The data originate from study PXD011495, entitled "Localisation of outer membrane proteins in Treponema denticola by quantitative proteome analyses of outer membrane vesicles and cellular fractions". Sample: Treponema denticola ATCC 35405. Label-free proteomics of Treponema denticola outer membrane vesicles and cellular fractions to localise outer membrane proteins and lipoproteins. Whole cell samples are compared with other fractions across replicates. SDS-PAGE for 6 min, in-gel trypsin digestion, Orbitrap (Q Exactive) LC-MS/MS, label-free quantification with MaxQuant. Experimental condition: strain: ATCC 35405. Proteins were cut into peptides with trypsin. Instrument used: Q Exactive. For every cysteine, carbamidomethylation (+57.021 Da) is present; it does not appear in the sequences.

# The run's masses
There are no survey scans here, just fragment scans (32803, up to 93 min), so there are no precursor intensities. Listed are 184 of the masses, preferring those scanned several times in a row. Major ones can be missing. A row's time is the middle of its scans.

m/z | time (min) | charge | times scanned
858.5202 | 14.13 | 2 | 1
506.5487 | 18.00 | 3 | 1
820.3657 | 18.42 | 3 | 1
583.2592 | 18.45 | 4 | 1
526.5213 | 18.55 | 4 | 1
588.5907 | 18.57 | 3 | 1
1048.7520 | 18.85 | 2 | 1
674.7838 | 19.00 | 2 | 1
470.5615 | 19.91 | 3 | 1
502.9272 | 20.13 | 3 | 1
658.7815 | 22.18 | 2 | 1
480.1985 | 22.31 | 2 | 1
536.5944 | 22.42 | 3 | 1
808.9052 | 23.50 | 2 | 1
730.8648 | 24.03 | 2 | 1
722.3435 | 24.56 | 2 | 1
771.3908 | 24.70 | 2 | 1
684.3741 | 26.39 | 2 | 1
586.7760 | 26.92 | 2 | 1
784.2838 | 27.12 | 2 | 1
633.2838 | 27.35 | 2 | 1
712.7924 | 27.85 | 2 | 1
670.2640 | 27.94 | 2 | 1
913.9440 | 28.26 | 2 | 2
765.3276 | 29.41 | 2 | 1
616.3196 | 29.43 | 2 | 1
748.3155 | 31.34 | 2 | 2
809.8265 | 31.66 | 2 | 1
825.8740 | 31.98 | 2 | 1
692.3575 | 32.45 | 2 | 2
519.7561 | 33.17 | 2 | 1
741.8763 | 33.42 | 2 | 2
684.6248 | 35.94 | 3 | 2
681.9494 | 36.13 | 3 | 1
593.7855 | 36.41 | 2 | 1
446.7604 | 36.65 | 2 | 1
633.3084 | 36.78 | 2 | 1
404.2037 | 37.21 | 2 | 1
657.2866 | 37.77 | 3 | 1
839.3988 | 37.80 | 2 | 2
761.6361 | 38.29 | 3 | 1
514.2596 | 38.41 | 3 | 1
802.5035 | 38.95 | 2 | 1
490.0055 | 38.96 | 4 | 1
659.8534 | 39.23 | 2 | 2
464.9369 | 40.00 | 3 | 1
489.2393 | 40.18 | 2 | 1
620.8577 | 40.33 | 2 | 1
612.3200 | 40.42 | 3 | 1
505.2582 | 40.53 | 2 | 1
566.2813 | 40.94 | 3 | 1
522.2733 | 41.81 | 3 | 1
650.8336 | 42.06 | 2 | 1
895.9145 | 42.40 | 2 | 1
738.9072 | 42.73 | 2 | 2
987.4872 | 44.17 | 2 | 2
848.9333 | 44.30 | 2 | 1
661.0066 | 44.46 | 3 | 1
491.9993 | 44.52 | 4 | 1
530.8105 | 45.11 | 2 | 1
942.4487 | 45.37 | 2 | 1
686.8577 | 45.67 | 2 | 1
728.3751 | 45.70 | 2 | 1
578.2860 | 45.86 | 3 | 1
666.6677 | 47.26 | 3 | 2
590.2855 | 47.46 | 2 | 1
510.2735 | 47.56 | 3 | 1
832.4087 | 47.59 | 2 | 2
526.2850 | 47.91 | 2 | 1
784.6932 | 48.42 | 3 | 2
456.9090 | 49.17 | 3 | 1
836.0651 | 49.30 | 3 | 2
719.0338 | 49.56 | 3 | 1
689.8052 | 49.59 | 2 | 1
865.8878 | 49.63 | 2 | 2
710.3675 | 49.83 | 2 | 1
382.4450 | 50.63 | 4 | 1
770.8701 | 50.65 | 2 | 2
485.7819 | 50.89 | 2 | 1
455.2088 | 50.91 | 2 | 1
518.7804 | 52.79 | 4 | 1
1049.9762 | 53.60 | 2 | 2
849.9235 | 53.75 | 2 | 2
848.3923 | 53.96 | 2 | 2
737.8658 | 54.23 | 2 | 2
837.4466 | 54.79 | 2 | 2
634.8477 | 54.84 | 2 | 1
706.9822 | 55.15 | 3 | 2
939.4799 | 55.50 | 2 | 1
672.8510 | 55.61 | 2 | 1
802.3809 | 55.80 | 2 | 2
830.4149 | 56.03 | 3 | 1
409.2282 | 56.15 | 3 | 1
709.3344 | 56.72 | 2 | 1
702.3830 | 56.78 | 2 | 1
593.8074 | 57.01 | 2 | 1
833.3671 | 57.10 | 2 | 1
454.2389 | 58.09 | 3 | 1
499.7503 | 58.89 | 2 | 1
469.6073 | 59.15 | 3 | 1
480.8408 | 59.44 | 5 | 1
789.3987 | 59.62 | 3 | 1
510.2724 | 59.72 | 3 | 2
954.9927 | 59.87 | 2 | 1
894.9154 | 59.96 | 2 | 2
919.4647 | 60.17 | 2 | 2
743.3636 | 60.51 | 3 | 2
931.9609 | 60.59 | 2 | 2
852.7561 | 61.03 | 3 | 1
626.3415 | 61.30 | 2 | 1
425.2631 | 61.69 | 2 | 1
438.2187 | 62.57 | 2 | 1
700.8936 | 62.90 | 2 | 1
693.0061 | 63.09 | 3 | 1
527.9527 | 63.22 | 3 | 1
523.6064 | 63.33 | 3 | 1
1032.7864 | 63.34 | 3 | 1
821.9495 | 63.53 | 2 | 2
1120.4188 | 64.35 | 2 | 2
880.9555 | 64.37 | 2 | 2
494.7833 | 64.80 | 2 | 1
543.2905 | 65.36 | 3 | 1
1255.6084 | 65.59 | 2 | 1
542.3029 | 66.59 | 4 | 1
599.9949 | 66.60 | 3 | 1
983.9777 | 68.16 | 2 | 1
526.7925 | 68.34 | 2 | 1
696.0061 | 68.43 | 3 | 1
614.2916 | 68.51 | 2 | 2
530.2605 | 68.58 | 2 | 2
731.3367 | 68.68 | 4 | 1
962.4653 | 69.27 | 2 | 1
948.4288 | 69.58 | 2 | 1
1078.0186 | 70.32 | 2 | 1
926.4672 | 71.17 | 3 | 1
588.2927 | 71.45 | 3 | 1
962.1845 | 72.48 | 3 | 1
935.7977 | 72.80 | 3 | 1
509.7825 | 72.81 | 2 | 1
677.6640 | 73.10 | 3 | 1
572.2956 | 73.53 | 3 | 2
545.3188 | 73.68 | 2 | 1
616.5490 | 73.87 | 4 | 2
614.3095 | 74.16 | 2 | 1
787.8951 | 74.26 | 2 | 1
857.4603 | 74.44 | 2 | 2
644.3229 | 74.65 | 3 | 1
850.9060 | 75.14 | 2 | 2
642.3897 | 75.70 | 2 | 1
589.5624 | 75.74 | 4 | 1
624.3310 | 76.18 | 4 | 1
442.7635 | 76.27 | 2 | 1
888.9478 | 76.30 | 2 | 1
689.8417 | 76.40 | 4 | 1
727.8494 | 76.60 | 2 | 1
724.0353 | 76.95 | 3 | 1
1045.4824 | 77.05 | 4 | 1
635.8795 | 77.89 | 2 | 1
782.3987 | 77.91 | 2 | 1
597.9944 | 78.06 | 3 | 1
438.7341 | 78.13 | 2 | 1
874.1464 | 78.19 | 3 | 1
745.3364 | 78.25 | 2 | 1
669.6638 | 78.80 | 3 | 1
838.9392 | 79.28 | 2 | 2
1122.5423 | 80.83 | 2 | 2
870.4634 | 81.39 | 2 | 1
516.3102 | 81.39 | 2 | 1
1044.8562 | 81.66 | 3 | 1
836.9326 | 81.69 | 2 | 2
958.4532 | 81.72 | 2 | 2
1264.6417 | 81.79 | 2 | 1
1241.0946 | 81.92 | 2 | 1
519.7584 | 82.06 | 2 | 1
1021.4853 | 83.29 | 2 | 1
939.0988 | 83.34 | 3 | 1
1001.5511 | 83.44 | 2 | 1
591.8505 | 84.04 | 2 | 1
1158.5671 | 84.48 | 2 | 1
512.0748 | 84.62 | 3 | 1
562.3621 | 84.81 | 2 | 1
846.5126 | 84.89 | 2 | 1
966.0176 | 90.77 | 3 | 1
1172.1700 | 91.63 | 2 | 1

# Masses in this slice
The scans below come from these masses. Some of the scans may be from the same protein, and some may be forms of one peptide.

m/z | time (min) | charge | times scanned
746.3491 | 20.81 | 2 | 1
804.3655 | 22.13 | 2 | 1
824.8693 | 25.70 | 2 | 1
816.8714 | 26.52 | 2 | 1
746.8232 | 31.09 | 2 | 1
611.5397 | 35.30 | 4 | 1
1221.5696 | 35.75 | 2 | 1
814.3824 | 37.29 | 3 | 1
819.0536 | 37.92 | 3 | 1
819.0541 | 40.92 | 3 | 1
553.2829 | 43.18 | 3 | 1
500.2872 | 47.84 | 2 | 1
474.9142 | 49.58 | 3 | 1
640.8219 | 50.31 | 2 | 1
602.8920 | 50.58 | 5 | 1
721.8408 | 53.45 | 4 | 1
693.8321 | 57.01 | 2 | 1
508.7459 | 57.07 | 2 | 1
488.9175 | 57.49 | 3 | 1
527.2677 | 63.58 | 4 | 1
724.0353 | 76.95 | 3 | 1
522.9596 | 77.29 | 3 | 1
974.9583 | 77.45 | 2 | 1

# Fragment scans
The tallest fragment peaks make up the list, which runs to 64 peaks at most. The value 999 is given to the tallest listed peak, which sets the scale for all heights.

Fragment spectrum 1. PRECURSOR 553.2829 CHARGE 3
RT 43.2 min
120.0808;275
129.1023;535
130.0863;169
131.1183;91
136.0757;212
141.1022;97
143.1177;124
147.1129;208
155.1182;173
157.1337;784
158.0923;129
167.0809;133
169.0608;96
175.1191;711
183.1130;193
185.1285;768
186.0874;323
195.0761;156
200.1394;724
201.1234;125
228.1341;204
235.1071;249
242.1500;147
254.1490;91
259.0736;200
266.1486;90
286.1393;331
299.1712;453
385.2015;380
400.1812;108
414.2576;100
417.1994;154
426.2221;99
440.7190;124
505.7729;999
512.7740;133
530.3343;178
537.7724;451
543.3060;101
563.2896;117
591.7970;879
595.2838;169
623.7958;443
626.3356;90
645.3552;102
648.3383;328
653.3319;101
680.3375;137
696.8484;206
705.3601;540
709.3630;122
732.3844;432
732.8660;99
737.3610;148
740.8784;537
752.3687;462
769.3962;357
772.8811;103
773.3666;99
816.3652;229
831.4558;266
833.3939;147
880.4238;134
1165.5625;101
Possible sequences: {"IANIGDIQPEEM[Oxidation]RR": "high"}
From: Bifunctional 2-aminoethylphosphonate cytidylyltransferase/aminotransferase (pntC, Q73MU2)
Fragment assignments:
| m/z | ion |
|---|---|
| 175.1191 | y1 |
| 833.3939 | y6 |
| 417.1994 | y6++ |
| 537.7724 | y8++ |
| 595.2838 | y9++ |
| 623.7958 | y10++ |
| 680.3375 | y11++ |
| 737.3610 | y12++ |
| 772.8811 | y13++ |
| 185.1285 | b2 |
| 299.1712 | b3 |
| 158.0923 | y1-NH3 |
| 414.2576 | y3-CH4SO |
| 769.3962 | y6-CH4SO |
| 816.3652 | y6-NH3 |
| 385.2015 | y6-CH4SO++ |
| 505.7729 | y8-CH4SO++ |
| 563.2896 | y9-CH4SO++ |
| 591.7970 | y10-CH4SO++ |
| 648.3383 | y11-CH4SO++ |
| 705.3601 | y12-CH4SO++ |
| 740.8784 | y13-CH4SO++ |
| 157.1337 | a2 |
| 286.1393 | internal-IGD |
| 400.1812 | internal-NIGD |

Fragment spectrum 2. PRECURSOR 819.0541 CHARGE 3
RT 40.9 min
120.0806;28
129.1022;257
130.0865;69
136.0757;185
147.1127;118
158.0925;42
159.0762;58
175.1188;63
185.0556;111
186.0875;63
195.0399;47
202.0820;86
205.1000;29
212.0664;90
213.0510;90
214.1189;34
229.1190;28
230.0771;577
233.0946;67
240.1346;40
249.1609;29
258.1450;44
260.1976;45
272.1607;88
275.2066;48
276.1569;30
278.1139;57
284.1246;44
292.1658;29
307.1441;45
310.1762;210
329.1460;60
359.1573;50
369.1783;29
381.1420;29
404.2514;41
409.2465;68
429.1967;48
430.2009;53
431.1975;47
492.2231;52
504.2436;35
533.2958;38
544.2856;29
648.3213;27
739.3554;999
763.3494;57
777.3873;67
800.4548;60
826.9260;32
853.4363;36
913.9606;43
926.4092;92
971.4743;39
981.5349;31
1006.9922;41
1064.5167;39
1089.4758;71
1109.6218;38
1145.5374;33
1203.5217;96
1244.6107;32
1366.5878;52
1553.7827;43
Possible sequences: {"DNVNADSSVGEE[Methyl]DKKTDEVVYK": "low", "DNVNADSSVGE[Methyl]EDKKTDEVVYK": "low", "DNVNADSSVGEED[Methyl]KKTDEVVYK": "very low"}
From: Conserved domain protein (TDE_2369, Q73K53)
Fragment assignments for the leading candidate:
| m/z | ion |
|---|---|
| 147.1127 | y1 |
| 310.1762 | y2 |
| 409.2465 | y3 |
| 853.4363 | y7 |
| 981.5349 | y8 |
| 1109.6218 | y9 |
| 1553.7827 | y13 |
| 777.3873 | y13++ |
| 826.9260 | y14++ |
| 913.9606 | y16++ |
| 971.4743 | y17++ |
| 1006.9922 | y18++ |
| 230.0771 | b2 |
| 329.1460 | b3 |
| 129.1022 | y1-H2O |
| 130.0865 | y1-NH3 |
| 292.1658 | y2-H2O |
| 212.0664 | b2-H2O |
| 213.0510 | b2-NH3 |
| 202.0820 | a2 |
| 429.1967 | internal-VGEE[Methyl] |
| 136.0757 | immonium Y |

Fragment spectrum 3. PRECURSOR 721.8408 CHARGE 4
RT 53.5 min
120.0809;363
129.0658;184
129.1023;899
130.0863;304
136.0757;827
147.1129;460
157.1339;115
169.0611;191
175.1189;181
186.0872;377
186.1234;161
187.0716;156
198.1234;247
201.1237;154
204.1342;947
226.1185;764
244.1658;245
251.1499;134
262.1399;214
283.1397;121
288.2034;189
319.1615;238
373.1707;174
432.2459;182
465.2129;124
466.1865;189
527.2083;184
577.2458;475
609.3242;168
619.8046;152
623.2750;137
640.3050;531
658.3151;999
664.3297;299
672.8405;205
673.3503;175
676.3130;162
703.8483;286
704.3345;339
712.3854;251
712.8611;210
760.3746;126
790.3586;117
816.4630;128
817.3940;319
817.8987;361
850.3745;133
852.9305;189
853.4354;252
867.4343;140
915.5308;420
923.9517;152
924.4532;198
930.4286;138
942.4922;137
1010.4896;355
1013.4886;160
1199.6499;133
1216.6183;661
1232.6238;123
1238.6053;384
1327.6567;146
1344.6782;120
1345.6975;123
Possible sequences: {"LHRPAFFDTYRDNVNADSSVGEEDK at M+2": "fairly high"}
From: Conserved domain protein (TDE_2369, Q73K53)
Fragment assignments:
| m/z | ion |
|---|---|
| 147.1129 | y1 |
| 262.1399 | y2 |
| 577.2458 | y5 |
| 676.3130 | y6 |
| 850.3745 | y8 |
| 251.1499 | b2 |
| 760.3746 | b12++ |
| 817.3940 | b13++ |
| 923.9517 | b15++ |
| 129.1023 | y1-H2O |
| 130.0863 | y1-NH3 |
| 373.1707 | y3-H2O |
| 120.0809 | immonium F |
| 136.0757 | immonium Y |
| 817.8987 | b13++ M+1 |
| 924.4532 | b15++ M+1 |

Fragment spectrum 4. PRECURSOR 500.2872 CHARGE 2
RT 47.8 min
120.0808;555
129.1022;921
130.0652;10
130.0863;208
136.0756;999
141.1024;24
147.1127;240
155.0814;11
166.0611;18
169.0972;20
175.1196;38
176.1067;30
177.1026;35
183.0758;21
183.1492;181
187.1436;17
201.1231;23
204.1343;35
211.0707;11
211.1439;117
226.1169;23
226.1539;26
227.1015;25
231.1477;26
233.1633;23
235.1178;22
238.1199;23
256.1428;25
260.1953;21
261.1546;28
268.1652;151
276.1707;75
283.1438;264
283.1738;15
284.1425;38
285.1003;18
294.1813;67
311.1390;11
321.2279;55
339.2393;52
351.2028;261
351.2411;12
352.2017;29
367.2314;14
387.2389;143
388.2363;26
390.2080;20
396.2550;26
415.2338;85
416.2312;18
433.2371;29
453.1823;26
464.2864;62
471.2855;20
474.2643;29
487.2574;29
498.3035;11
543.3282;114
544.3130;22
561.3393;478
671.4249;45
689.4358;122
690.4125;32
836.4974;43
Possible sequences: {"YFKPIGFK": "high"}
From: Conserved domain protein (TDE_2369, Q73K53)
Fragment assignments:
| m/z | ion |
|---|---|
| 147.1127 | y1 |
| 294.1813 | y2 |
| 351.2028 | y3 |
| 464.2864 | y4 |
| 561.3393 | y5 |
| 689.4358 | y6 |
| 836.4974 | y7 |
| 311.1390 | b2 |
| 129.1022 | y1-H2O |
| 130.0863 | y1-NH3 |
| 276.1707 | y2-H2O |
| 544.3130 | y5-NH3 |
| 283.1438 | a2 |
| 183.1492 | internal-PI-CO |
| 211.1439 | internal-PI |
| 226.1539 | internal-KP |
| 268.1652 | internal-PIG |
| 339.2393 | internal-KPI |
| 415.2338 | internal-PIGF |
| 120.0808 | immonium F |
| 136.0756 | immonium Y |

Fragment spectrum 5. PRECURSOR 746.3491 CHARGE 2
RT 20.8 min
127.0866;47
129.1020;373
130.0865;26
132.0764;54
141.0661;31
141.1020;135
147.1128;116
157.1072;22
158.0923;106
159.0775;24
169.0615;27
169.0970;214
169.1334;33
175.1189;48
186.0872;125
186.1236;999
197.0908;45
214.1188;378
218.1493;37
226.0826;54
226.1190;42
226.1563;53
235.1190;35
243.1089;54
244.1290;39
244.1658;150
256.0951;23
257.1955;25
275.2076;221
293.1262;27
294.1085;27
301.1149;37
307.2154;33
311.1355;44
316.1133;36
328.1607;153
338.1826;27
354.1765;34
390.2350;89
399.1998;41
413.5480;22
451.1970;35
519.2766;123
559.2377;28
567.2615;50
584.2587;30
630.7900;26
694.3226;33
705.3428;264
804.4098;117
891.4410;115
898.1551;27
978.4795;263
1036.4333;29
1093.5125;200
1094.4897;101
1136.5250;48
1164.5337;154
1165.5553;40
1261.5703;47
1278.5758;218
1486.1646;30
Possible sequences: {"NVNADSSVGEEDKK": "high"}
From: Conserved domain protein (TDE_2369, Q73K53)
Fragment assignments:
| m/z | ion |
|---|---|
| 147.1128 | y1 |
| 275.2076 | y2 |
| 390.2350 | y3 |
| 519.2766 | y4 |
| 705.3428 | y6 |
| 804.4098 | y7 |
| 891.4410 | y8 |
| 978.4795 | y9 |
| 1093.5125 | y10 |
| 1164.5337 | y11 |
| 1278.5758 | y12 |
| 214.1188 | b2 |
| 328.1607 | b3 |
| 399.1998 | b4 |
| 129.1020 | y1-H2O |
| 130.0865 | y1-NH3 |
| 257.1955 | y2-H2O |
| 630.7900 | y12-H2O++ |
| 197.0908 | b2-NH3 |
| 311.1355 | b3-NH3 |
| 186.1236 | a2 |
| 158.0923 | internal-NA-CO |
| 186.0872 | internal-NA |
| 244.1290 | internal-DK |
| 301.1149 | internal-NAD |
| 316.1133 | internal-GEE |

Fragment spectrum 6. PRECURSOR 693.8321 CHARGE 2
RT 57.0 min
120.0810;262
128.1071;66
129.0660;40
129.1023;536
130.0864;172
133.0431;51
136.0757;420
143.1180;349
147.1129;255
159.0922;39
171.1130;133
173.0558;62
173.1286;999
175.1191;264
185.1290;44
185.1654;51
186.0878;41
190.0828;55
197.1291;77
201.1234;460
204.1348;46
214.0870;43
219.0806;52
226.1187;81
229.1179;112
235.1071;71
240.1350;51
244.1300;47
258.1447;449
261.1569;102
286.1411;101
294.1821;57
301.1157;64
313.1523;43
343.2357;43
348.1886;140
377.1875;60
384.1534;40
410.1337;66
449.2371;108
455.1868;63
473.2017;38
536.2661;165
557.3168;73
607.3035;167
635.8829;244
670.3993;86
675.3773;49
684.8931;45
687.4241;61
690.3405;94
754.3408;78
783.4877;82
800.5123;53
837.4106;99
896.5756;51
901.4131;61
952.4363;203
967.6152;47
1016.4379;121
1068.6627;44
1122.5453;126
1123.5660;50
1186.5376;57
Possible sequences: {"SLGIDFM[Oxidation]ASTSNK": "high"}
From: Bifunctional 2-aminoethylphosphonate cytidylyltransferase/aminotransferase (pntC, Q73MU2)
Fragment assignments:
| m/z | ion |
|---|---|
| 147.1129 | y1 |
| 261.1569 | y2 |
| 348.1886 | y3 |
| 449.2371 | y4 |
| 536.2661 | y5 |
| 607.3035 | y6 |
| 754.3408 | y7 |
| 901.4131 | y8 |
| 1016.4379 | y9 |
| 1186.5376 | y11 |
| 201.1234 | b2 |
| 258.1447 | b3 |
| 129.1023 | y1-H2O |
| 130.0864 | y1-NH3 |
| 244.1300 | y2-NH3 |
| 690.3405 | y7-CH4SO |
| 837.4106 | y8-CH4SO |
| 952.4363 | y9-CH4SO |
| 1122.5453 | y11-CH4SO |
| 240.1350 | b3-H2O |
| 173.1286 | a2 |
| 143.1180 | internal-LG-CO |
| 171.1130 | internal-LG |
| 219.0806 | internal-M[Oxidation]A |
| 229.1179 | internal-ID |
| 286.1411 | internal-GID |
| 120.0810 | immonium F |

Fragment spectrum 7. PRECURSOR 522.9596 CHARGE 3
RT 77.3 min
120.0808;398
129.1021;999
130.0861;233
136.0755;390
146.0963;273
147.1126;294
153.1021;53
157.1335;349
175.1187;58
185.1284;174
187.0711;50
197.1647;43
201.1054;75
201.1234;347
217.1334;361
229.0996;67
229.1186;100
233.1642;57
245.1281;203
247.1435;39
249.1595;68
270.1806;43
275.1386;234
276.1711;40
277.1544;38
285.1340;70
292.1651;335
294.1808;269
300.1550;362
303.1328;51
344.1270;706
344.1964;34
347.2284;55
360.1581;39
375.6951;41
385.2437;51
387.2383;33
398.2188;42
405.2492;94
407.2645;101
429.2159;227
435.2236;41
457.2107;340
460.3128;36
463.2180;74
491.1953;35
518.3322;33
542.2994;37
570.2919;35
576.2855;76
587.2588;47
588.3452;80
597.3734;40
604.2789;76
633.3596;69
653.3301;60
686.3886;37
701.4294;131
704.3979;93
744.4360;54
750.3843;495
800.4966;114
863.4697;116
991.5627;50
Possible sequences: {"IADIYKIPMDIFK": "high"}
From: Bifunctional 2-aminoethylphosphonate cytidylyltransferase/aminotransferase (pntC, Q73MU2)
Fragment assignments:
| m/z | ion |
|---|---|
| 147.1126 | y1 |
| 294.1808 | y2 |
| 407.2645 | y3 |
| 653.3301 | y5 |
| 750.3843 | y6 |
| 375.6951 | y6++ |
| 863.4697 | y7 |
| 991.5627 | y8 |
| 185.1284 | b2 |
| 300.1550 | b3 |
| 704.3979 | b6 |
| 129.1021 | y1-H2O |
| 130.0861 | y1-NH3 |
| 276.1711 | y2-H2O |
| 277.1544 | y2-NH3 |
| 686.3886 | b6-H2O |
| 157.1335 | a2 |
| 344.1270 | internal-PMD |
| 360.1581 | internal-MDI |
| 405.2492 | internal-IYK |
| 457.2107 | internal-IPMD |
| 463.2180 | internal-ADIY |
| 518.3322 | internal-IYKI |
| 604.2789 | internal-PMDIF |
| 120.0808 | immonium F |
| 136.0755 | immonium Y |

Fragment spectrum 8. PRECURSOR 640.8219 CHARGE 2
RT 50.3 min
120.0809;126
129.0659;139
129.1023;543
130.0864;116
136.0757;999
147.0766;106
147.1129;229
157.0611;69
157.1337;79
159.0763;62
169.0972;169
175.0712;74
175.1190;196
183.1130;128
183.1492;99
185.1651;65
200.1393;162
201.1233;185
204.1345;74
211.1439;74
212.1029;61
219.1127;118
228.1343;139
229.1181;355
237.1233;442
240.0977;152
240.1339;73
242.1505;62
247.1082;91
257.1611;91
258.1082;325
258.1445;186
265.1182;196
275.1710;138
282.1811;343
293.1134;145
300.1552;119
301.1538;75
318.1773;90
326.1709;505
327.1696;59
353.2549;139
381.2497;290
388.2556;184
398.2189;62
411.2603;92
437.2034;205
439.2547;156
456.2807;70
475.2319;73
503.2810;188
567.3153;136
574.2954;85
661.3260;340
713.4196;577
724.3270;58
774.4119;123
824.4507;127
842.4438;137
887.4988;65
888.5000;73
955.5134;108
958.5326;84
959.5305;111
Possible sequences: {"SSTYEPLDLQK": "high"}
From: Bifunctional 2-aminoethylphosphonate cytidylyltransferase/aminotransferase (pntC, Q73MU2)
Fragment assignments:
| m/z | ion |
|---|---|
| 147.1129 | y1 |
| 275.1710 | y2 |
| 388.2556 | y3 |
| 503.2810 | y4 |
| 713.4196 | y6 |
| 175.0712 | b2 |
| 129.1023 | y1-H2O |
| 130.0864 | y1-NH3 |
| 257.1611 | y2-H2O |
| 258.1445 | y2-NH3 |
| 824.4507 | y7-H2O |
| 157.0611 | b2-H2O |
| 258.1082 | b3-H2O |
| 147.0766 | a2 |
| 326.1709 | internal-PLD |
| 439.2547 | internal-PLDL |
| 567.3153 | internal-PLDLQ |
| 136.0757 | immonium Y |

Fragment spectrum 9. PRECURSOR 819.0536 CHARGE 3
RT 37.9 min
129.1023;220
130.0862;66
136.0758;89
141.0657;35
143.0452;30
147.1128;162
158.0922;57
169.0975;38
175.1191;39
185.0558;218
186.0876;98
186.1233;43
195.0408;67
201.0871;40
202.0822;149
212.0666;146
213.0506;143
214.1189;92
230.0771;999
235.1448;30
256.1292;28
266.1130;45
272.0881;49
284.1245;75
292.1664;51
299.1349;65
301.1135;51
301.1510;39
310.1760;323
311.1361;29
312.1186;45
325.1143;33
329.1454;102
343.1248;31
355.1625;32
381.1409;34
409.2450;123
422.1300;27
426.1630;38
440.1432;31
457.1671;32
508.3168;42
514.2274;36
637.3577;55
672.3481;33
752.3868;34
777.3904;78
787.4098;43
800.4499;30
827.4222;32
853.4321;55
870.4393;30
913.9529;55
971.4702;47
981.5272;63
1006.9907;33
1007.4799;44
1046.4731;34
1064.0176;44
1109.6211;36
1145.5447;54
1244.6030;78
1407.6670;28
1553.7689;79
Possible sequences: {"DNVNADSSVGE[Methyl]EDKKTDEVVYK": "low", "DNVNADSSVGEE[Methyl]DKKTDEVVYK": "low", "DNVNADSSVGEED[Methyl]KKTDEVVYK": "very low"}
From: Conserved domain protein (TDE_2369, Q73K53)
Fragment assignments for the leading candidate:
| m/z | ion |
|---|---|
| 147.1128 | y1 |
| 310.1760 | y2 |
| 409.2450 | y3 |
| 508.3168 | y4 |
| 637.3577 | y5 |
| 752.3868 | y6 |
| 853.4321 | y7 |
| 981.5272 | y8 |
| 1109.6211 | y9 |
| 1553.7689 | y13 |
| 777.3904 | y13++ |
| 870.4393 | y15++ |
| 913.9529 | y16++ |
| 971.4702 | y17++ |
| 1006.9907 | y18++ |
| 1064.0176 | y19++ |
| 230.0771 | b2 |
| 329.1454 | b3 |
| 514.2274 | b5 |
| 129.1023 | y1-H2O |
| 130.0862 | y1-NH3 |
| 292.1664 | y2-H2O |
| 212.0666 | b2-H2O |
| 213.0506 | b2-NH3 |
| 311.1361 | b3-H2O |
| 312.1186 | b3-NH3 |
| 426.1630 | b4-NH3 |
| 202.0822 | a2 |
| 301.1510 | a3 |
| 158.0922 | internal-NA-CO |
| 186.0876 | internal-NA |
| 186.1233 | internal-NV-CO |
| 201.0871 | internal-GE[Methyl] |
| 214.1189 | internal-NV |
| 301.1135 | internal-NAD |
| 136.0758 | immonium Y |

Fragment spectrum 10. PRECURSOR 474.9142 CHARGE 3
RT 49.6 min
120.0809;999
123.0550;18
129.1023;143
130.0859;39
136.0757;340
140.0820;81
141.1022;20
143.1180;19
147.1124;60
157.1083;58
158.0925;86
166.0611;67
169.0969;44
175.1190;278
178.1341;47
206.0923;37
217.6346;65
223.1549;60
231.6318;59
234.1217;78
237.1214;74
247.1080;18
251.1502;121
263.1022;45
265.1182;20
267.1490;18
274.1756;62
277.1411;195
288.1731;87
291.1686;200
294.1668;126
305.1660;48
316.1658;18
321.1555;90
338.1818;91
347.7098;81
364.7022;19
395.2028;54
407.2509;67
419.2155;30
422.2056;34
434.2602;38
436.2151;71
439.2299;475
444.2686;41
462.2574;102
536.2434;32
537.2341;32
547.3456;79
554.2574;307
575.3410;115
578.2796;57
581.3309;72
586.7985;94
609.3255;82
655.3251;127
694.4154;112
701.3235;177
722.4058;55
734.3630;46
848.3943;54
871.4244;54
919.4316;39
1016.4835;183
Possible sequences: {"LHRPAFFDTYR": "high"}
From: Conserved domain protein (TDE_2369, Q73K53)
Fragment assignments:
| m/z | ion |
|---|---|
| 175.1190 | y1 |
| 338.1818 | y2 |
| 439.2299 | y3 |
| 554.2574 | y4 |
| 701.3235 | y5 |
| 848.3943 | y6 |
| 919.4316 | y7 |
| 1016.4835 | y8 |
| 586.7985 | y9++ |
| 655.3251 | y10++ |
| 251.1502 | b2 |
| 407.2509 | b3 |
| 575.3410 | b5 |
| 288.1731 | b5++ |
| 722.4058 | b6 |
| 157.1083 | y1-H2O |
| 158.0925 | y1-NH3 |
| 321.1555 | y2-NH3 |
| 422.2056 | y3-NH3 |
| 536.2434 | y4-H2O |
| 537.2341 | y4-NH3 |
| 578.2796 | y9-NH3++ |
| 223.1549 | a2 |
| 547.3456 | a5 |
| 694.4154 | a6 |
| 141.1022 | internal-PA-CO |
| 169.0969 | internal-PA |
| 237.1214 | internal-TY-CO |
| 247.1080 | internal-TY-H2O |
| 263.1022 | internal-FD |
| 265.1182 | internal-TY |
| 294.1668 | internal-HR |
| 316.1658 | internal-PAF |
| 462.2574 | internal-HRPA |
| 120.0809 | immonium F |
| 136.0757 | immonium Y |

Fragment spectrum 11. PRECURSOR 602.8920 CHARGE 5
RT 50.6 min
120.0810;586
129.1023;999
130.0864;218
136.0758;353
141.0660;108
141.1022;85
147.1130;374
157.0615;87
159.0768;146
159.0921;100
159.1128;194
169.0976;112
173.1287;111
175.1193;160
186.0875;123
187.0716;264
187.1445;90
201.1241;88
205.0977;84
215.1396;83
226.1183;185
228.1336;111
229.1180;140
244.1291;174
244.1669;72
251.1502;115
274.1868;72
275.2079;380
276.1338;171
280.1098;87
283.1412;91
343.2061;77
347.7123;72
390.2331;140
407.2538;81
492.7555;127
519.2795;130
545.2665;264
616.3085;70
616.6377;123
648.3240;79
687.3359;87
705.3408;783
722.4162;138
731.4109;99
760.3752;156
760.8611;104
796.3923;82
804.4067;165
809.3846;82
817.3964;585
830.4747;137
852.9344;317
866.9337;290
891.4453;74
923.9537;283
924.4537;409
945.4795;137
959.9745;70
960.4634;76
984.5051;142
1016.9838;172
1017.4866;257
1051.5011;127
Relative to scan 5, this peptide measures about 1518.74 Da heavier. Recurring here: that scan's y1, y2, y3, y4, y6, y7 and y8.
Possible sequences: {"LHRPAFFDTYRDNVNADSSVGEEDKK": "high"}
From: Conserved domain protein (TDE_2369, Q73K53)
Fragment assignments:
| m/z | ion |
|---|---|
| 147.1130 | y1 |
| 275.2079 | y2 |
| 390.2331 | y3 |
| 519.2795 | y4 |
| 648.3240 | y5 |
| 705.3408 | y6 |
| 804.4067 | y7 |
| 891.4453 | y8 |
| 251.1502 | b2 |
| 407.2538 | b3 |
| 722.4162 | b6 |
| 984.5051 | b8 |
| 492.7555 | b8++ |
| 760.3752 | b12++ |
| 817.3964 | b13++ |
| 545.2665 | b13+++ |
| 866.9337 | b14++ |
| 923.9537 | b15++ |
| 616.3085 | b15+++ |
| 1016.9838 | b17++ |
| 129.1023 | y1-H2O |
| 130.0864 | y1-NH3 |
| 687.3359 | y6-H2O |
| 960.4634 | y9-H2O |
| 1051.5011 | b18-H2O++ |
| 141.1022 | internal-PA-CO |
| 159.0768 | internal-AD-CO |
| 169.0976 | internal-PA |
| 186.0875 | internal-NA |
| 187.0716 | internal-AD |
| 244.1291 | internal-DK |
| 120.0810 | immonium F |
| 136.0758 | immonium Y |
| 616.6377 | b15+++ M+1 |
| 924.4537 | b15++ M+1 |
| 1017.4866 | b17++ M+1 |

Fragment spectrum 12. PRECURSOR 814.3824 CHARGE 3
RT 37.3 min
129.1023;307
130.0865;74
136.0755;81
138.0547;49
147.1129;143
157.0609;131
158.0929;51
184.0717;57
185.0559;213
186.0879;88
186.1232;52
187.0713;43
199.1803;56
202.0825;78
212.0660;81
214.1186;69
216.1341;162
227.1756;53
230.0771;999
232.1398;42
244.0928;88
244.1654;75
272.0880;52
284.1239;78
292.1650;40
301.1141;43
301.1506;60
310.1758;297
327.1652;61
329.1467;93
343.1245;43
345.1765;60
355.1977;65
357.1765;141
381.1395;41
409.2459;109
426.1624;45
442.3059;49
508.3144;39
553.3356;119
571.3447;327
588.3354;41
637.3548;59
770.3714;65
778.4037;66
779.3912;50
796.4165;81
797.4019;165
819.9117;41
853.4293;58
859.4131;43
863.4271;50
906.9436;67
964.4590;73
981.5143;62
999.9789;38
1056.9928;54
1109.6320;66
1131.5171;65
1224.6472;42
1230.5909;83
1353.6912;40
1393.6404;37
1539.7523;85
Possible sequences: {"DNVNADSSVGEEDKKTDEVVYK": "high"}
From: Conserved domain protein (TDE_2369, Q73K53)
Fragment assignments:
| m/z | ion |
|---|---|
| 147.1129 | y1 |
| 310.1758 | y2 |
| 409.2459 | y3 |
| 508.3144 | y4 |
| 637.3548 | y5 |
| 853.4293 | y7 |
| 981.5143 | y8 |
| 1109.6320 | y9 |
| 1224.6472 | y10 |
| 1353.6912 | y11 |
| 1539.7523 | y13 |
| 770.3714 | y13++ |
| 819.9117 | y14++ |
| 863.4271 | y15++ |
| 906.9436 | y16++ |
| 964.4590 | y17++ |
| 999.9789 | y18++ |
| 1056.9928 | y19++ |
| 230.0771 | b2 |
| 329.1467 | b3 |
| 129.1023 | y1-H2O |
| 130.0865 | y1-NH3 |
| 292.1650 | y2-H2O |
| 212.0660 | b2-H2O |
| 426.1624 | b4-NH3 |
| 202.0825 | a2 |
| 301.1506 | a3 |
| 158.0929 | internal-NA-CO |
| 186.0879 | internal-NA |
| 186.1232 | internal-NV-CO |
| 187.0713 | internal-AD |
| 214.1186 | internal-NV |
| 301.1141 | internal-NAD |
| 327.1652 | internal-KTD-H2O |
| 345.1765 | internal-KTD |
| 136.0755 | immonium Y |

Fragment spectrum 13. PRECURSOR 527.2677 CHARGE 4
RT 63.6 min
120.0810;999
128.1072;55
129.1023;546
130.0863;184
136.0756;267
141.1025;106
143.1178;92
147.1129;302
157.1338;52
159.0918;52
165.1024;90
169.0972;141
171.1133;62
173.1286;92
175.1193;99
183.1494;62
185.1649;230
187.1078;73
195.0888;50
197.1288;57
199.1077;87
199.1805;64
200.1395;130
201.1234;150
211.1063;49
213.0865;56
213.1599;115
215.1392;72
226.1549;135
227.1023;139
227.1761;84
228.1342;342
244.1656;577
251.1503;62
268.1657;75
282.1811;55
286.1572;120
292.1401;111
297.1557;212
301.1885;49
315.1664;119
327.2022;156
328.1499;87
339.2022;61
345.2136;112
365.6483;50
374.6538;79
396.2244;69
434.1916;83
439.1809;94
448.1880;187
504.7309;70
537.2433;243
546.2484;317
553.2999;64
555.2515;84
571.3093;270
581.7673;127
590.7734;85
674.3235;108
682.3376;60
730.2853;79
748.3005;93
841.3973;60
Possible sequences: {"EEHQSHFITAILEPETPK": "high"}
From: Bifunctional 2-aminoethylphosphonate cytidylyltransferase/aminotransferase (pntC, Q73MU2)
Fragment assignments:
| m/z | ion |
|---|---|
| 147.1129 | y1 |
| 244.1656 | y2 |
| 345.2136 | y3 |
| 571.3093 | y5 |
| 286.1572 | y5++ |
| 748.3005 | b6 |
| 374.6538 | b6++ |
| 448.1880 | b7++ |
| 504.7309 | b8++ |
| 555.2515 | b9++ |
| 590.7734 | b10++ |
| 129.1023 | y1-H2O |
| 130.0863 | y1-NH3 |
| 226.1549 | y2-H2O |
| 327.2022 | y3-H2O |
| 553.2999 | y5-H2O |
| 682.3376 | y6-H2O |
| 730.2853 | b6-H2O |
| 365.6483 | b6-H2O++ |
| 439.1809 | b7-H2O++ |
| 546.2484 | b9-H2O++ |
| 581.7673 | b10-H2O++ |
| 171.1133 | internal-TP-CO |
| 197.1288 | internal-IT-H2O |
| 199.1077 | internal-TP |
| 199.1805 | internal-IL-CO |
| 215.1392 | internal-IT |
| 227.1023 | internal-EP |
| 227.1761 | internal-IL |
| 328.1499 | internal-PET |
| 120.0810 | immonium F |

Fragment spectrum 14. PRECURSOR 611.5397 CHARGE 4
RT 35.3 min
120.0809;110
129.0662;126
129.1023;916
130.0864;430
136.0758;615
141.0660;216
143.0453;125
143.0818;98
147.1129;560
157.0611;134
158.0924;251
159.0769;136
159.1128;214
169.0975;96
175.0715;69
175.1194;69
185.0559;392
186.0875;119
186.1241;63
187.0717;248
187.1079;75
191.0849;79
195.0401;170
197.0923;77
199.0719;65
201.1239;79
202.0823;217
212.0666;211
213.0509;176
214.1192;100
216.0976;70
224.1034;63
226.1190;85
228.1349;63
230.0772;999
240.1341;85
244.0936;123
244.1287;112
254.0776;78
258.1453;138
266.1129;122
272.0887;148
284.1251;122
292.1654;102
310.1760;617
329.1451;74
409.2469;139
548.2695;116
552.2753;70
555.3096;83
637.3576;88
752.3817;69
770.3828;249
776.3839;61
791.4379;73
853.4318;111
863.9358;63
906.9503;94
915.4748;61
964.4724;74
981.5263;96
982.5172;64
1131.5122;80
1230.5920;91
Possible sequences: {"DNVNADSSVGEEDKKTDEVVYK at M+2": "high"}
From: Conserved domain protein (TDE_2369, Q73K53)
Fragment assignments:
| m/z | ion |
|---|---|
| 147.1129 | y1 |
| 310.1760 | y2 |
| 409.2469 | y3 |
| 637.3576 | y5 |
| 752.3817 | y6 |
| 853.4318 | y7 |
| 981.5263 | y8 |
| 555.3096 | y9++ |
| 770.3828 | y13++ |
| 906.9503 | y16++ |
| 964.4724 | y17++ |
| 230.0772 | b2 |
| 329.1451 | b3 |
| 129.1023 | y1-H2O |
| 130.0864 | y1-NH3 |
| 292.1654 | y2-H2O |
| 212.0666 | b2-H2O |
| 213.0509 | b2-NH3 |
| 202.0823 | a2 |
| 157.0611 | internal-SS-H2O |
| 158.0924 | internal-NA-CO |
| 159.0769 | internal-AD-CO |
| 159.1128 | internal-SV-CO |
| 169.0975 | internal-SV-H2O |
| 175.0715 | internal-SS |
| 186.0875 | internal-NA |
| 186.1241 | internal-NV-CO |
| 187.0717 | internal-AD |
| 187.1079 | internal-SV |
| 214.1192 | internal-NV |
| 244.1287 | internal-DK |
| 136.0758 | immonium Y |

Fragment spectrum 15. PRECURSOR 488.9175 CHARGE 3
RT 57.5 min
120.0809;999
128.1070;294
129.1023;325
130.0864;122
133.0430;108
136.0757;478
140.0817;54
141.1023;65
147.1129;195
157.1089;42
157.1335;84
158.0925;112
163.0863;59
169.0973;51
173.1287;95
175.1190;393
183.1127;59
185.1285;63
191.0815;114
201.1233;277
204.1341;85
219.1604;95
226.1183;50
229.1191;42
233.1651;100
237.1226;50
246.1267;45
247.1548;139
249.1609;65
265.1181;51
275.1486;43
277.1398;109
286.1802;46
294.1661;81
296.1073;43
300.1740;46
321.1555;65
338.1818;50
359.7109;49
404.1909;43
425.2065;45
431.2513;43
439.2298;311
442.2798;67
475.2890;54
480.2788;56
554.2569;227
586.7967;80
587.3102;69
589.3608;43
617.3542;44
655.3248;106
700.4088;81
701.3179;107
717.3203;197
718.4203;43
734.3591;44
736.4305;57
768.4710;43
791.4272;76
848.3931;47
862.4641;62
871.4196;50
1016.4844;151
Compared with scan 10, this peptide measures about 42.01 Da heavier. The peaks in common include that scan's y1, y2, y3, y4, y6, y8, y9++ and y10++. Moved by the same mass: scan 10's b5 to 617.3542.
Possible sequences: {"[Acetyl]-LHRPAFFDTYR": "fairly high"}
From: Conserved domain protein (TDE_2369, Q73K53)
Fragment assignments:
| m/z | ion |
|---|---|
| 175.1190 | y1 |
| 338.1818 | y2 |
| 439.2298 | y3 |
| 554.2569 | y4 |
| 848.3931 | y6 |
| 1016.4844 | y8 |
| 586.7967 | y9++ |
| 655.3248 | y10++ |
| 617.3542 | b5 |
| 157.1089 | y1-H2O |
| 158.0925 | y1-NH3 |
| 321.1555 | y2-NH3 |
| 275.1486 | b2-H2O |
| 431.2513 | b3-H2O |
| 300.1740 | b5-H2O++ |
| 128.1070 | a1 |
| 589.3608 | a5 |
| 141.1023 | internal-PA-CO |
| 169.0973 | internal-PA |
| 237.1226 | internal-TY-CO |
| 265.1181 | internal-TY |
| 294.1661 | internal-HR |
| 120.0809 | immonium F |
| 136.0757 | immonium Y |

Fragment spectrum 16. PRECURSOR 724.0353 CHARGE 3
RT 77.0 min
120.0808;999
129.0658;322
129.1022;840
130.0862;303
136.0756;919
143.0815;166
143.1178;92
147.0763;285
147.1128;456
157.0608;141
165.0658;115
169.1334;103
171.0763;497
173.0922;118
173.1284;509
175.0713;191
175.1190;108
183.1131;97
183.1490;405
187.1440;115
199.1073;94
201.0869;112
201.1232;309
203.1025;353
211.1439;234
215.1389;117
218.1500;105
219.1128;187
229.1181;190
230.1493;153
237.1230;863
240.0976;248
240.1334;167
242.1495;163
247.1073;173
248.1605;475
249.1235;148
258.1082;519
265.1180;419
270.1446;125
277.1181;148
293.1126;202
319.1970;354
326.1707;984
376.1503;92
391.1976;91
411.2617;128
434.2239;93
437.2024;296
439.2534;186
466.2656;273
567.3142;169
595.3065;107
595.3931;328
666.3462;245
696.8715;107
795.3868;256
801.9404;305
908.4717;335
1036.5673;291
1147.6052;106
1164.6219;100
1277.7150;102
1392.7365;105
Compared with scan 8, the neutral mass is about 889.45 Da heavier. The peaks in common include scan 8's b2 and y1. Moved by the same mass: scan 8's y2 to 1164.6219 (y10 here), y3 to 1277.7150 (y11 here), y4 to 1392.7365 (y12 here).
Possible sequences: {"SSTYEPLDLQKLEAEFATK": "high"}
From: Bifunctional 2-aminoethylphosphonate cytidylyltransferase/aminotransferase (pntC, Q73MU2)
Fragment assignments:
| m/z | ion |
|---|---|
| 147.1128 | y1 |
| 248.1605 | y2 |
| 319.1970 | y3 |
| 466.2656 | y4 |
| 595.3065 | y5 |
| 666.3462 | y6 |
| 795.3868 | y7 |
| 908.4717 | y8 |
| 1036.5673 | y9 |
| 1164.6219 | y10 |
| 1277.7150 | y11 |
| 1392.7365 | y12 |
| 696.8715 | y12++ |
| 801.9404 | y14++ |
| 175.0713 | b2 |
| 129.1022 | y1-H2O |
| 130.0862 | y1-NH3 |
| 230.1493 | y2-H2O |
| 1147.6052 | y10-NH3 |
| 157.0608 | b2-H2O |
| 258.1082 | b3-H2O |
| 147.0763 | a2 |
| 173.0922 | internal-AT |
| 183.1490 | internal-PL-CO |
| 201.0869 | internal-EA |
| 201.1232 | internal-LD-CO |
| 211.1439 | internal-PL |
| 219.1128 | internal-FA |
| 229.1181 | internal-LD |
| 237.1230 | internal-TY-CO |
| 242.1495 | internal-LQ |
| 247.1073 | internal-TY-H2O |
| 249.1235 | internal-EF-CO |
| 265.1180 | internal-TY |
| 277.1181 | internal-EF |
| 293.1126 | internal-YE |
| 326.1707 | internal-PLD |
| 439.2534 | internal-PLDL |
| 567.3142 | internal-PLDLQ |
| 120.0808 | immonium F |
| 136.0756 | immonium Y |

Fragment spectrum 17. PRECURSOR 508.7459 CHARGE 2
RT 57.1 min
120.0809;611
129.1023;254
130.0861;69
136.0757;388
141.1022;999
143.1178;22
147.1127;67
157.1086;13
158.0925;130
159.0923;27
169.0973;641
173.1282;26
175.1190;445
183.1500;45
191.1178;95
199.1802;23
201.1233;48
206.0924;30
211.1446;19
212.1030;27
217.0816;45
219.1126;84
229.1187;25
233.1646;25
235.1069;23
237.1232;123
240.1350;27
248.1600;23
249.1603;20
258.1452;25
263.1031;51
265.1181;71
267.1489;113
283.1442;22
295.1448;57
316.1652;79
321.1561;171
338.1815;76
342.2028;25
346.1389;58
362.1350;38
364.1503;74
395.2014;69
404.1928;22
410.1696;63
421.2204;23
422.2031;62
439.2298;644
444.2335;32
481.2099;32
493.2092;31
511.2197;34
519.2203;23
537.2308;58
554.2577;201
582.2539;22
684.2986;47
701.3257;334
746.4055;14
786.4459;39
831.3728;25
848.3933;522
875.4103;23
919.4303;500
Compared with scan 10, the neutral mass is about 406.24 Da lighter. Shared peaks include that scan's y1, y2, y3, y4, y5, y6 and y7. Shifted by that mass: that scan's b5 to 169.0973 (b2 here), b6 to 316.1652 (b3 here).
Possible sequences: {"PAFFDTYR": "high"}
From: Conserved domain protein (TDE_2369, Q73K53)
Fragment assignments:
| m/z | ion |
|---|---|
| 175.1190 | y1 |
| 338.1815 | y2 |
| 439.2298 | y3 |
| 554.2577 | y4 |
| 701.3257 | y5 |
| 848.3933 | y6 |
| 919.4303 | y7 |
| 169.0973 | b2 |
| 316.1652 | b3 |
| 157.1086 | y1-H2O |
| 158.0925 | y1-NH3 |
| 321.1561 | y2-NH3 |
| 421.2204 | y3-H2O |
| 422.2031 | y3-NH3 |
| 537.2308 | y4-NH3 |
| 684.2986 | y5-NH3 |
| 831.3728 | y6-NH3 |
| 141.1022 | a2 |
| 191.1178 | internal-AF-CO |
| 217.0816 | internal-DT |
| 219.1126 | internal-AF |
| 235.1069 | internal-FD-CO |
| 237.1232 | internal-TY-CO |
| 263.1031 | internal-FD |
| 265.1181 | internal-TY |
| 267.1489 | internal-FF-CO |
| 295.1448 | internal-FF |
| 346.1389 | internal-FDT-H2O |
| 364.1503 | internal-FDT |
| 410.1696 | internal-FFD |
| 481.2099 | internal-AFFD |
| 511.2197 | internal-FFDT |
| 120.0809 | immonium F |
| 136.0757 | immonium Y |

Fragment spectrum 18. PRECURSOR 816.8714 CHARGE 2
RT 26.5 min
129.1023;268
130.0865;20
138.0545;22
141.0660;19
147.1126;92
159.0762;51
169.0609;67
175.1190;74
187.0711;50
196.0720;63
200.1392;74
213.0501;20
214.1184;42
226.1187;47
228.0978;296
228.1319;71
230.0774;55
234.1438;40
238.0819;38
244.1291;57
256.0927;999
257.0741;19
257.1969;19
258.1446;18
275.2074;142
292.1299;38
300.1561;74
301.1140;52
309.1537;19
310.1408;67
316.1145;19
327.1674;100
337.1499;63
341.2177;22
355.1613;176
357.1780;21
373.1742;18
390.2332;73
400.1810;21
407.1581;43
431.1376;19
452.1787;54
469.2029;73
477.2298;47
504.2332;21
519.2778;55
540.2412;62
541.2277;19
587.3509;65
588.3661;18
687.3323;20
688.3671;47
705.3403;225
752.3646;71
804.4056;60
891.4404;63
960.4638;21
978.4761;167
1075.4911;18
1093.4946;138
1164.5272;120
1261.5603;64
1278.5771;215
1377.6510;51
Relative to scan 5, this peptide measures about 141.04 Da heavier. Shared peaks include that scan's y4, y6, y7, y8, y9, y10, y11 and y12. Moved by the same mass: scan 5's b2 to 355.1613 (b3 here), b3 to 469.2029 (b4 here), b4 to 540.2412 (b5 here).
Possible sequences: {"[Delta:H(2)C(2)]-DNVNADSSVGEEDKK": "medium"}
From: Conserved domain protein (TDE_2369, Q73K53), if the peptide is right
Fragment assignments:
| m/z | ion |
|---|---|
| 147.1126 | y1 |
| 275.2074 | y2 |
| 390.2332 | y3 |
| 519.2778 | y4 |
| 705.3403 | y6 |
| 804.4056 | y7 |
| 891.4404 | y8 |
| 978.4761 | y9 |
| 1093.4946 | y10 |
| 1164.5272 | y11 |
| 1278.5771 | y12 |
| 1377.6510 | y13 |
| 256.0927 | b2 |
| 355.1613 | b3 |
| 469.2029 | b4 |
| 540.2412 | b5 |
| 129.1023 | y1-H2O |
| 130.0865 | y1-NH3 |
| 257.1969 | y2-H2O |
| 687.3323 | y6-H2O |
| 960.4638 | y9-H2O |
| 1075.4911 | y10-H2O |
| 1261.5603 | y12-NH3 |
| 238.0819 | b2-H2O |
| 337.1499 | b3-H2O |
| 452.1787 | b4-NH3 |
| 228.0978 | a2 |
| 327.1674 | a3 |
| 159.0762 | internal-AD-CO |
| 187.0711 | internal-AD |
| 214.1184 | internal-NV |
| 244.1291 | internal-DK |
| 301.1140 | internal-NAD |
| 316.1145 | internal-GEE |
| 373.1742 | internal-EDK |
| 400.1810 | internal-VNAD |
| 431.1376 | internal-GEED |

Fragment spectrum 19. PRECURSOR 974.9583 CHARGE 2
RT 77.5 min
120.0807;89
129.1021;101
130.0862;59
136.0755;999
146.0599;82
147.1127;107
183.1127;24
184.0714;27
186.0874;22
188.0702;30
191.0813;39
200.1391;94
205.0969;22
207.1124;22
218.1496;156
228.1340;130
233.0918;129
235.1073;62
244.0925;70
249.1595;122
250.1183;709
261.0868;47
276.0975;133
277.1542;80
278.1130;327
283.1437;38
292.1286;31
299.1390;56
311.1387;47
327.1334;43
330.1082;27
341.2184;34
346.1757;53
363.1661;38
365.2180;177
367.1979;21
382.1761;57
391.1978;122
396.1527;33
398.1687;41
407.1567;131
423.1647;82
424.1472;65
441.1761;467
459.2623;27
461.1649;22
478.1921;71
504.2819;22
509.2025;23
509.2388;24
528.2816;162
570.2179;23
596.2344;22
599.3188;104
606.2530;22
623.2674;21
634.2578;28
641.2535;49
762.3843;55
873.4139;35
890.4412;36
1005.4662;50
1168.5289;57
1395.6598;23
Possible sequences: {"NYYLNLYDQYAYFAK": "high"}
From: Bifunctional 2-aminoethylphosphonate cytidylyltransferase/aminotransferase (pntC, Q73MU2)
Fragment assignments:
| m/z | ion |
|---|---|
| 147.1127 | y1 |
| 218.1496 | y2 |
| 365.2180 | y3 |
| 528.2816 | y4 |
| 599.3188 | y5 |
| 762.3843 | y6 |
| 890.4412 | y7 |
| 1005.4662 | y8 |
| 1168.5289 | y9 |
| 1395.6598 | y11 |
| 278.1130 | b2 |
| 441.1761 | b3 |
| 129.1021 | y1-H2O |
| 130.0862 | y1-NH3 |
| 200.1391 | y2-H2O |
| 873.4139 | y7-NH3 |
| 261.0868 | b2-NH3 |
| 423.1647 | b3-H2O |
| 424.1472 | b3-NH3 |
| 250.1183 | a2 |
| 207.1124 | internal-YA-CO |
| 228.1340 | internal-LN |
| 235.1073 | internal-YA |
| 244.0925 | internal-DQ |
| 249.1595 | internal-YL-CO |
| 277.1542 | internal-YL |
| 283.1437 | internal-YF-CO |
| 292.1286 | internal-QY |
| 299.1390 | internal-YY-CO |
| 311.1387 | internal-YF |
| 327.1334 | internal-YY |
| 341.2184 | internal-LNL |
| 363.1661 | internal-QYA |
| 382.1761 | internal-AYF |
| 391.1978 | internal-YLN |
| 398.1687 | internal-YAY |
| 407.1567 | internal-YDQ |
| 478.1921 | internal-DQYA |
| 504.2819 | internal-YLNL |
| 570.2179 | internal-YDQY |
| 120.0807 | immonium F |
| 136.0755 | immonium Y |

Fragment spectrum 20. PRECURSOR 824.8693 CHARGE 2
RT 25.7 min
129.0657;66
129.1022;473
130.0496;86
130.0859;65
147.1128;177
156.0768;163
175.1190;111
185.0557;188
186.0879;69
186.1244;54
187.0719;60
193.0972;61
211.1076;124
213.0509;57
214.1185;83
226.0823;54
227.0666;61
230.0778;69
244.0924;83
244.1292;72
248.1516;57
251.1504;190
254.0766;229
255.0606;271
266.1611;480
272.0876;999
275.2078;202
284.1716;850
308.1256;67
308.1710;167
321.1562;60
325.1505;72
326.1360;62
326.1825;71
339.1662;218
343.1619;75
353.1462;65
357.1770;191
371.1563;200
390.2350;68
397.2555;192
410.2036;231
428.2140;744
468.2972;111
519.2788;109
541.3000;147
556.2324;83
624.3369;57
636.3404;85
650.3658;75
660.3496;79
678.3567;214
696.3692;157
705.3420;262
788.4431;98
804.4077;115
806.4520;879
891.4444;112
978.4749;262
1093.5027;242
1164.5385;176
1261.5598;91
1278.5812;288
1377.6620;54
Relative to scan 5, this peptide measures about 157.04 Da heavier. Recurring here: that scan's y4, y6, y7, y8, y9, y10, y11 and y12. Shifted by that mass: that scan's b2 to 371.1563 (b3 here), b4 to 556.2324 (b5 here).
Possible sequences: {"[Acetyl]-DNVNADSSVGEEDKK": "medium"}
From: Conserved domain protein (TDE_2369, Q73K53), if the peptide is right
Fragment assignments:
| m/z | ion |
|---|---|
| 147.1128 | y1 |
| 275.2078 | y2 |
| 390.2350 | y3 |
| 519.2788 | y4 |
| 705.3420 | y6 |
| 804.4077 | y7 |
| 891.4444 | y8 |
| 978.4749 | y9 |
| 1093.5027 | y10 |
| 1164.5385 | y11 |
| 1278.5812 | y12 |
| 1377.6620 | y13 |
| 272.0876 | b2 |
| 371.1563 | b3 |
| 556.2324 | b5 |
| 129.1022 | y1-H2O |
| 130.0859 | y1-NH3 |
| 1261.5598 | y12-NH3 |
| 254.0766 | b2-H2O |
| 255.0606 | b2-NH3 |
| 353.1462 | b3-H2O |
| 130.0496 | a1 |
| 244.0924 | a2 |
| 343.1619 | a3 |
| 244.1292 | internal-SVG |

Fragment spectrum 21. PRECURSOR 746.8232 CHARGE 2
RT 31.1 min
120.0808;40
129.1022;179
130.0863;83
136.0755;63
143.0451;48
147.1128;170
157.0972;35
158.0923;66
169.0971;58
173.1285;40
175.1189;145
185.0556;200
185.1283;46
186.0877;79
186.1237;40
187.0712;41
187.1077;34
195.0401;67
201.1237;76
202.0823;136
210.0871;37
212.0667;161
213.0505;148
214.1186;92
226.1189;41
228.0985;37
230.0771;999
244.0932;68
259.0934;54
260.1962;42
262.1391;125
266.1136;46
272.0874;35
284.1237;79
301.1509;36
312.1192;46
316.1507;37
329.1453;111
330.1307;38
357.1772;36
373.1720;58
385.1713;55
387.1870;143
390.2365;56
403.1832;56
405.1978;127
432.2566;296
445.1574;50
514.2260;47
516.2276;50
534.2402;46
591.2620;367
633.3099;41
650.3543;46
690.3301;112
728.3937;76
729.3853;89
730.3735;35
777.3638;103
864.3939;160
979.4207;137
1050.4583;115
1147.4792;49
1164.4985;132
Compared with scan 12, the neutral mass is about 948.49 Da lighter. Recurring here: that scan's b2, b3 and y1. Shifted by that mass: that scan's y11 to 405.1978 (y3 here), y13 to 591.2620 (y5 here).
Possible sequences: {"DNVNADSSVGEE[Methyl]DK": "fairly high"}
From: Conserved domain protein (TDE_2369, Q73K53)
Fragment assignments:
| m/z | ion |
|---|---|
| 147.1128 | y1 |
| 262.1391 | y2 |
| 405.1978 | y3 |
| 534.2402 | y4 |
| 591.2620 | y5 |
| 690.3301 | y6 |
| 777.3638 | y7 |
| 864.3939 | y8 |
| 979.4207 | y9 |
| 1050.4583 | y10 |
| 1164.4985 | y11 |
| 230.0771 | b2 |
| 329.1453 | b3 |
| 514.2260 | b5 |
| 129.1022 | y1-H2O |
| 130.0863 | y1-NH3 |
| 387.1870 | y3-H2O |
| 516.2276 | y4-H2O |
| 1147.4792 | y11-NH3 |
| 212.0667 | b2-H2O |
| 213.0505 | b2-NH3 |
| 312.1192 | b3-NH3 |
| 202.0823 | a2 |
| 301.1509 | a3 |
| 157.0972 | internal-VG |
| 158.0923 | internal-NA-CO |
| 169.0971 | internal-SV-H2O |
| 186.0877 | internal-NA |
| 186.1237 | internal-NV-CO |
| 187.0712 | internal-AD |
| 187.1077 | internal-SV |
| 214.1186 | internal-NV |
| 259.0934 | internal-E[Methyl]D |
| 330.1307 | internal-GEE[Methyl] |
| 373.1720 | internal-SVGE |
| 445.1574 | internal-GEE[Methyl]D |

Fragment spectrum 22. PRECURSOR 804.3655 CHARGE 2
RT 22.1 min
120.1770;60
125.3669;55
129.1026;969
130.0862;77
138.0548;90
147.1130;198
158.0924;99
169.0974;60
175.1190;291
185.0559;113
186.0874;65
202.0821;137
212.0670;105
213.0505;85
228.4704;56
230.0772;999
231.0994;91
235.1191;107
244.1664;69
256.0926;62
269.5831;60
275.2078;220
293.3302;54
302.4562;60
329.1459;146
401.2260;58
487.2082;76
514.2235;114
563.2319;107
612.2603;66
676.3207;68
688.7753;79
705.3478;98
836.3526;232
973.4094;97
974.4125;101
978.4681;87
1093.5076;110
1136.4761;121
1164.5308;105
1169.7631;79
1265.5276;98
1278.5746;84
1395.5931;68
Possible sequences: {"DNVNADSSVGEEDKK at M+1": "high"}
From: Conserved domain protein (TDE_2369, Q73K53)
Fragment assignments:
| m/z | ion |
|---|---|
| 147.1130 | y1 |
| 275.2078 | y2 |
| 705.3478 | y6 |
| 978.4681 | y9 |
| 1093.5076 | y10 |
| 1164.5308 | y11 |
| 1278.5746 | y12 |
| 230.0772 | b2 |
| 329.1459 | b3 |
| 514.2235 | b5 |
| 129.1026 | y1-H2O |
| 130.0862 | y1-NH3 |
| 212.0670 | b2-H2O |
| 213.0505 | b2-NH3 |
| 202.0821 | a2 |
| 158.0924 | internal-NA-CO |
| 186.0874 | internal-NA |

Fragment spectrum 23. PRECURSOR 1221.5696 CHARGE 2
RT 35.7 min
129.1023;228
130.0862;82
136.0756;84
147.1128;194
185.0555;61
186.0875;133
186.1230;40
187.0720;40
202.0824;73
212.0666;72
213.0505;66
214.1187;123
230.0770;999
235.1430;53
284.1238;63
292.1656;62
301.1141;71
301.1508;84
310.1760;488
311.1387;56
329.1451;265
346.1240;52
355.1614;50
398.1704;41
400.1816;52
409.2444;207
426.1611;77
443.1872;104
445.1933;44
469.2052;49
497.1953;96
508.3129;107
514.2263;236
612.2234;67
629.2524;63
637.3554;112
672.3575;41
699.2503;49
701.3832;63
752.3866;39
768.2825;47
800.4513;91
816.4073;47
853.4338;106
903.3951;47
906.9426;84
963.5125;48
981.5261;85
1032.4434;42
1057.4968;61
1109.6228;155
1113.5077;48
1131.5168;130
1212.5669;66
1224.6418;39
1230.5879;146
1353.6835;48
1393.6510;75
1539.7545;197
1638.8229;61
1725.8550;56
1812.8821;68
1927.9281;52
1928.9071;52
Possible sequences: {"DNVNADSSVGEEDKKTDEVVYK at M+1": "high"}
From: Conserved domain protein (TDE_2369, Q73K53)
Fragment assignments:
| m/z | ion |
|---|---|
| 147.1128 | y1 |
| 310.1760 | y2 |
| 409.2444 | y3 |
| 508.3129 | y4 |
| 637.3554 | y5 |
| 752.3866 | y6 |
| 853.4338 | y7 |
| 981.5261 | y8 |
| 1109.6228 | y9 |
| 1224.6418 | y10 |
| 1353.6835 | y11 |
| 1539.7545 | y13 |
| 1638.8229 | y14 |
| 1725.8550 | y15 |
| 1812.8821 | y16 |
| 906.9426 | y16++ |
| 1927.9281 | y17 |
| 230.0770 | b2 |
| 329.1451 | b3 |
| 443.1872 | b4 |
| 514.2263 | b5 |
| 629.2524 | b6 |
| 129.1023 | y1-H2O |
| 130.0862 | y1-NH3 |
| 292.1656 | y2-H2O |
| 963.5125 | y8-H2O |
| 212.0666 | b2-H2O |
| 213.0505 | b2-NH3 |
| 311.1387 | b3-H2O |
| 426.1611 | b4-NH3 |
| 497.1953 | b5-NH3 |
| 612.2234 | b6-NH3 |
| 202.0824 | a2 |
| 301.1508 | a3 |
| 1212.5669 | parent-NH3++ |
| 186.0875 | internal-NA |
| 186.1230 | internal-NV-CO |
| 187.0720 | internal-AD |
| 214.1187 | internal-NV |
| 301.1141 | internal-NAD |
| 346.1240 | internal-TDE |
| 400.1816 | internal-VNAD |
| 445.1933 | internal-TDEV |
| 136.0756 | immonium Y |

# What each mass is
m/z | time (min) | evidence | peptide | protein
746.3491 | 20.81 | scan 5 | NVNADSSVGEEDKK | Conserved domain protein (Q73K53)
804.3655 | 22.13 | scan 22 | DNVNADSSVGEEDKK at M+1 | Conserved domain protein (Q73K53)
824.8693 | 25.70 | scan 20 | [Acetyl]-DNVNADSSVGEEDKK (uncertain) | Conserved domain protein (Q73K53), if the peptide is right
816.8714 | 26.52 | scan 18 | [Delta:H(2)C(2)]-DNVNADSSVGEEDKK (uncertain) | Conserved domain protein (Q73K53), if the peptide is right
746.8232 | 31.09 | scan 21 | DNVNADSSVGEE[Methyl]DK | Conserved domain protein (Q73K53)
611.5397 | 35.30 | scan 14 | DNVNADSSVGEEDKKTDEVVYK at M+2 | Conserved domain protein (Q73K53)
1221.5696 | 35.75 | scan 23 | DNVNADSSVGEEDKKTDEVVYK at M+1 | Conserved domain protein (Q73K53)
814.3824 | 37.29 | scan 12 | DNVNADSSVGEEDKKTDEVVYK | Conserved domain protein (Q73K53)
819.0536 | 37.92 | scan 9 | DNVNADSSVGE[Methyl]EDKKTDEVVYK (site uncertain) | Conserved domain protein (Q73K53)
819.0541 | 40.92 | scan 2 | DNVNADSSVGEE[Methyl]DKKTDEVVYK (site uncertain) | Conserved domain protein (Q73K53)
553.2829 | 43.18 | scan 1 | IANIGDIQPEEM[Oxidation]RR | pntC
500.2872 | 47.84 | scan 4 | YFKPIGFK | Conserved domain protein (Q73K53)
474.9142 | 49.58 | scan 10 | LHRPAFFDTYR | Conserved domain protein (Q73K53)
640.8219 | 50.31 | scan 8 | SSTYEPLDLQK | pntC
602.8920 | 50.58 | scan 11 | LHRPAFFDTYRDNVNADSSVGEEDKK | Conserved domain protein (Q73K53)
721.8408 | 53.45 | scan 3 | LHRPAFFDTYRDNVNADSSVGEEDK at M+2 | Conserved domain protein (Q73K53)
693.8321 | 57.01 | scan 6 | SLGIDFM[Oxidation]ASTSNK | pntC
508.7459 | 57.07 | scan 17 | PAFFDTYR | Conserved domain protein (Q73K53)
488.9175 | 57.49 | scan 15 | [Acetyl]-LHRPAFFDTYR | Conserved domain protein (Q73K53)
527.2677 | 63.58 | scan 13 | EEHQSHFITAILEPETPK | pntC
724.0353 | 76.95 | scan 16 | SSTYEPLDLQKLEAEFATK | pntC
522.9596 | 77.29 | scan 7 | IADIYKIPMDIFK | pntC
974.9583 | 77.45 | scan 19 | NYYLNLYDQYAYFAK | pntC

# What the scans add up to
- Scans 1, 6, 7, 8, 13, 16 and 19: 7 peptides of Bifunctional 2-aminoethylphosphonate cytidylyltransferase/aminotransferase (pntC, Q73MU2). These scans cover residues 347-378, 429-441, 469-483, 540-557 and 587-600 of its 616 residues.
- Scans 2, 3, 4, 5, 9, 10, 11, 12, 14, 15, 17, 21, 22 and 23: 9 peptides of Conserved domain protein (TDE_2369, Q73K53). These scans cover residues 45-85 of its 365 residues. Scans 18 and 20 may belong here too.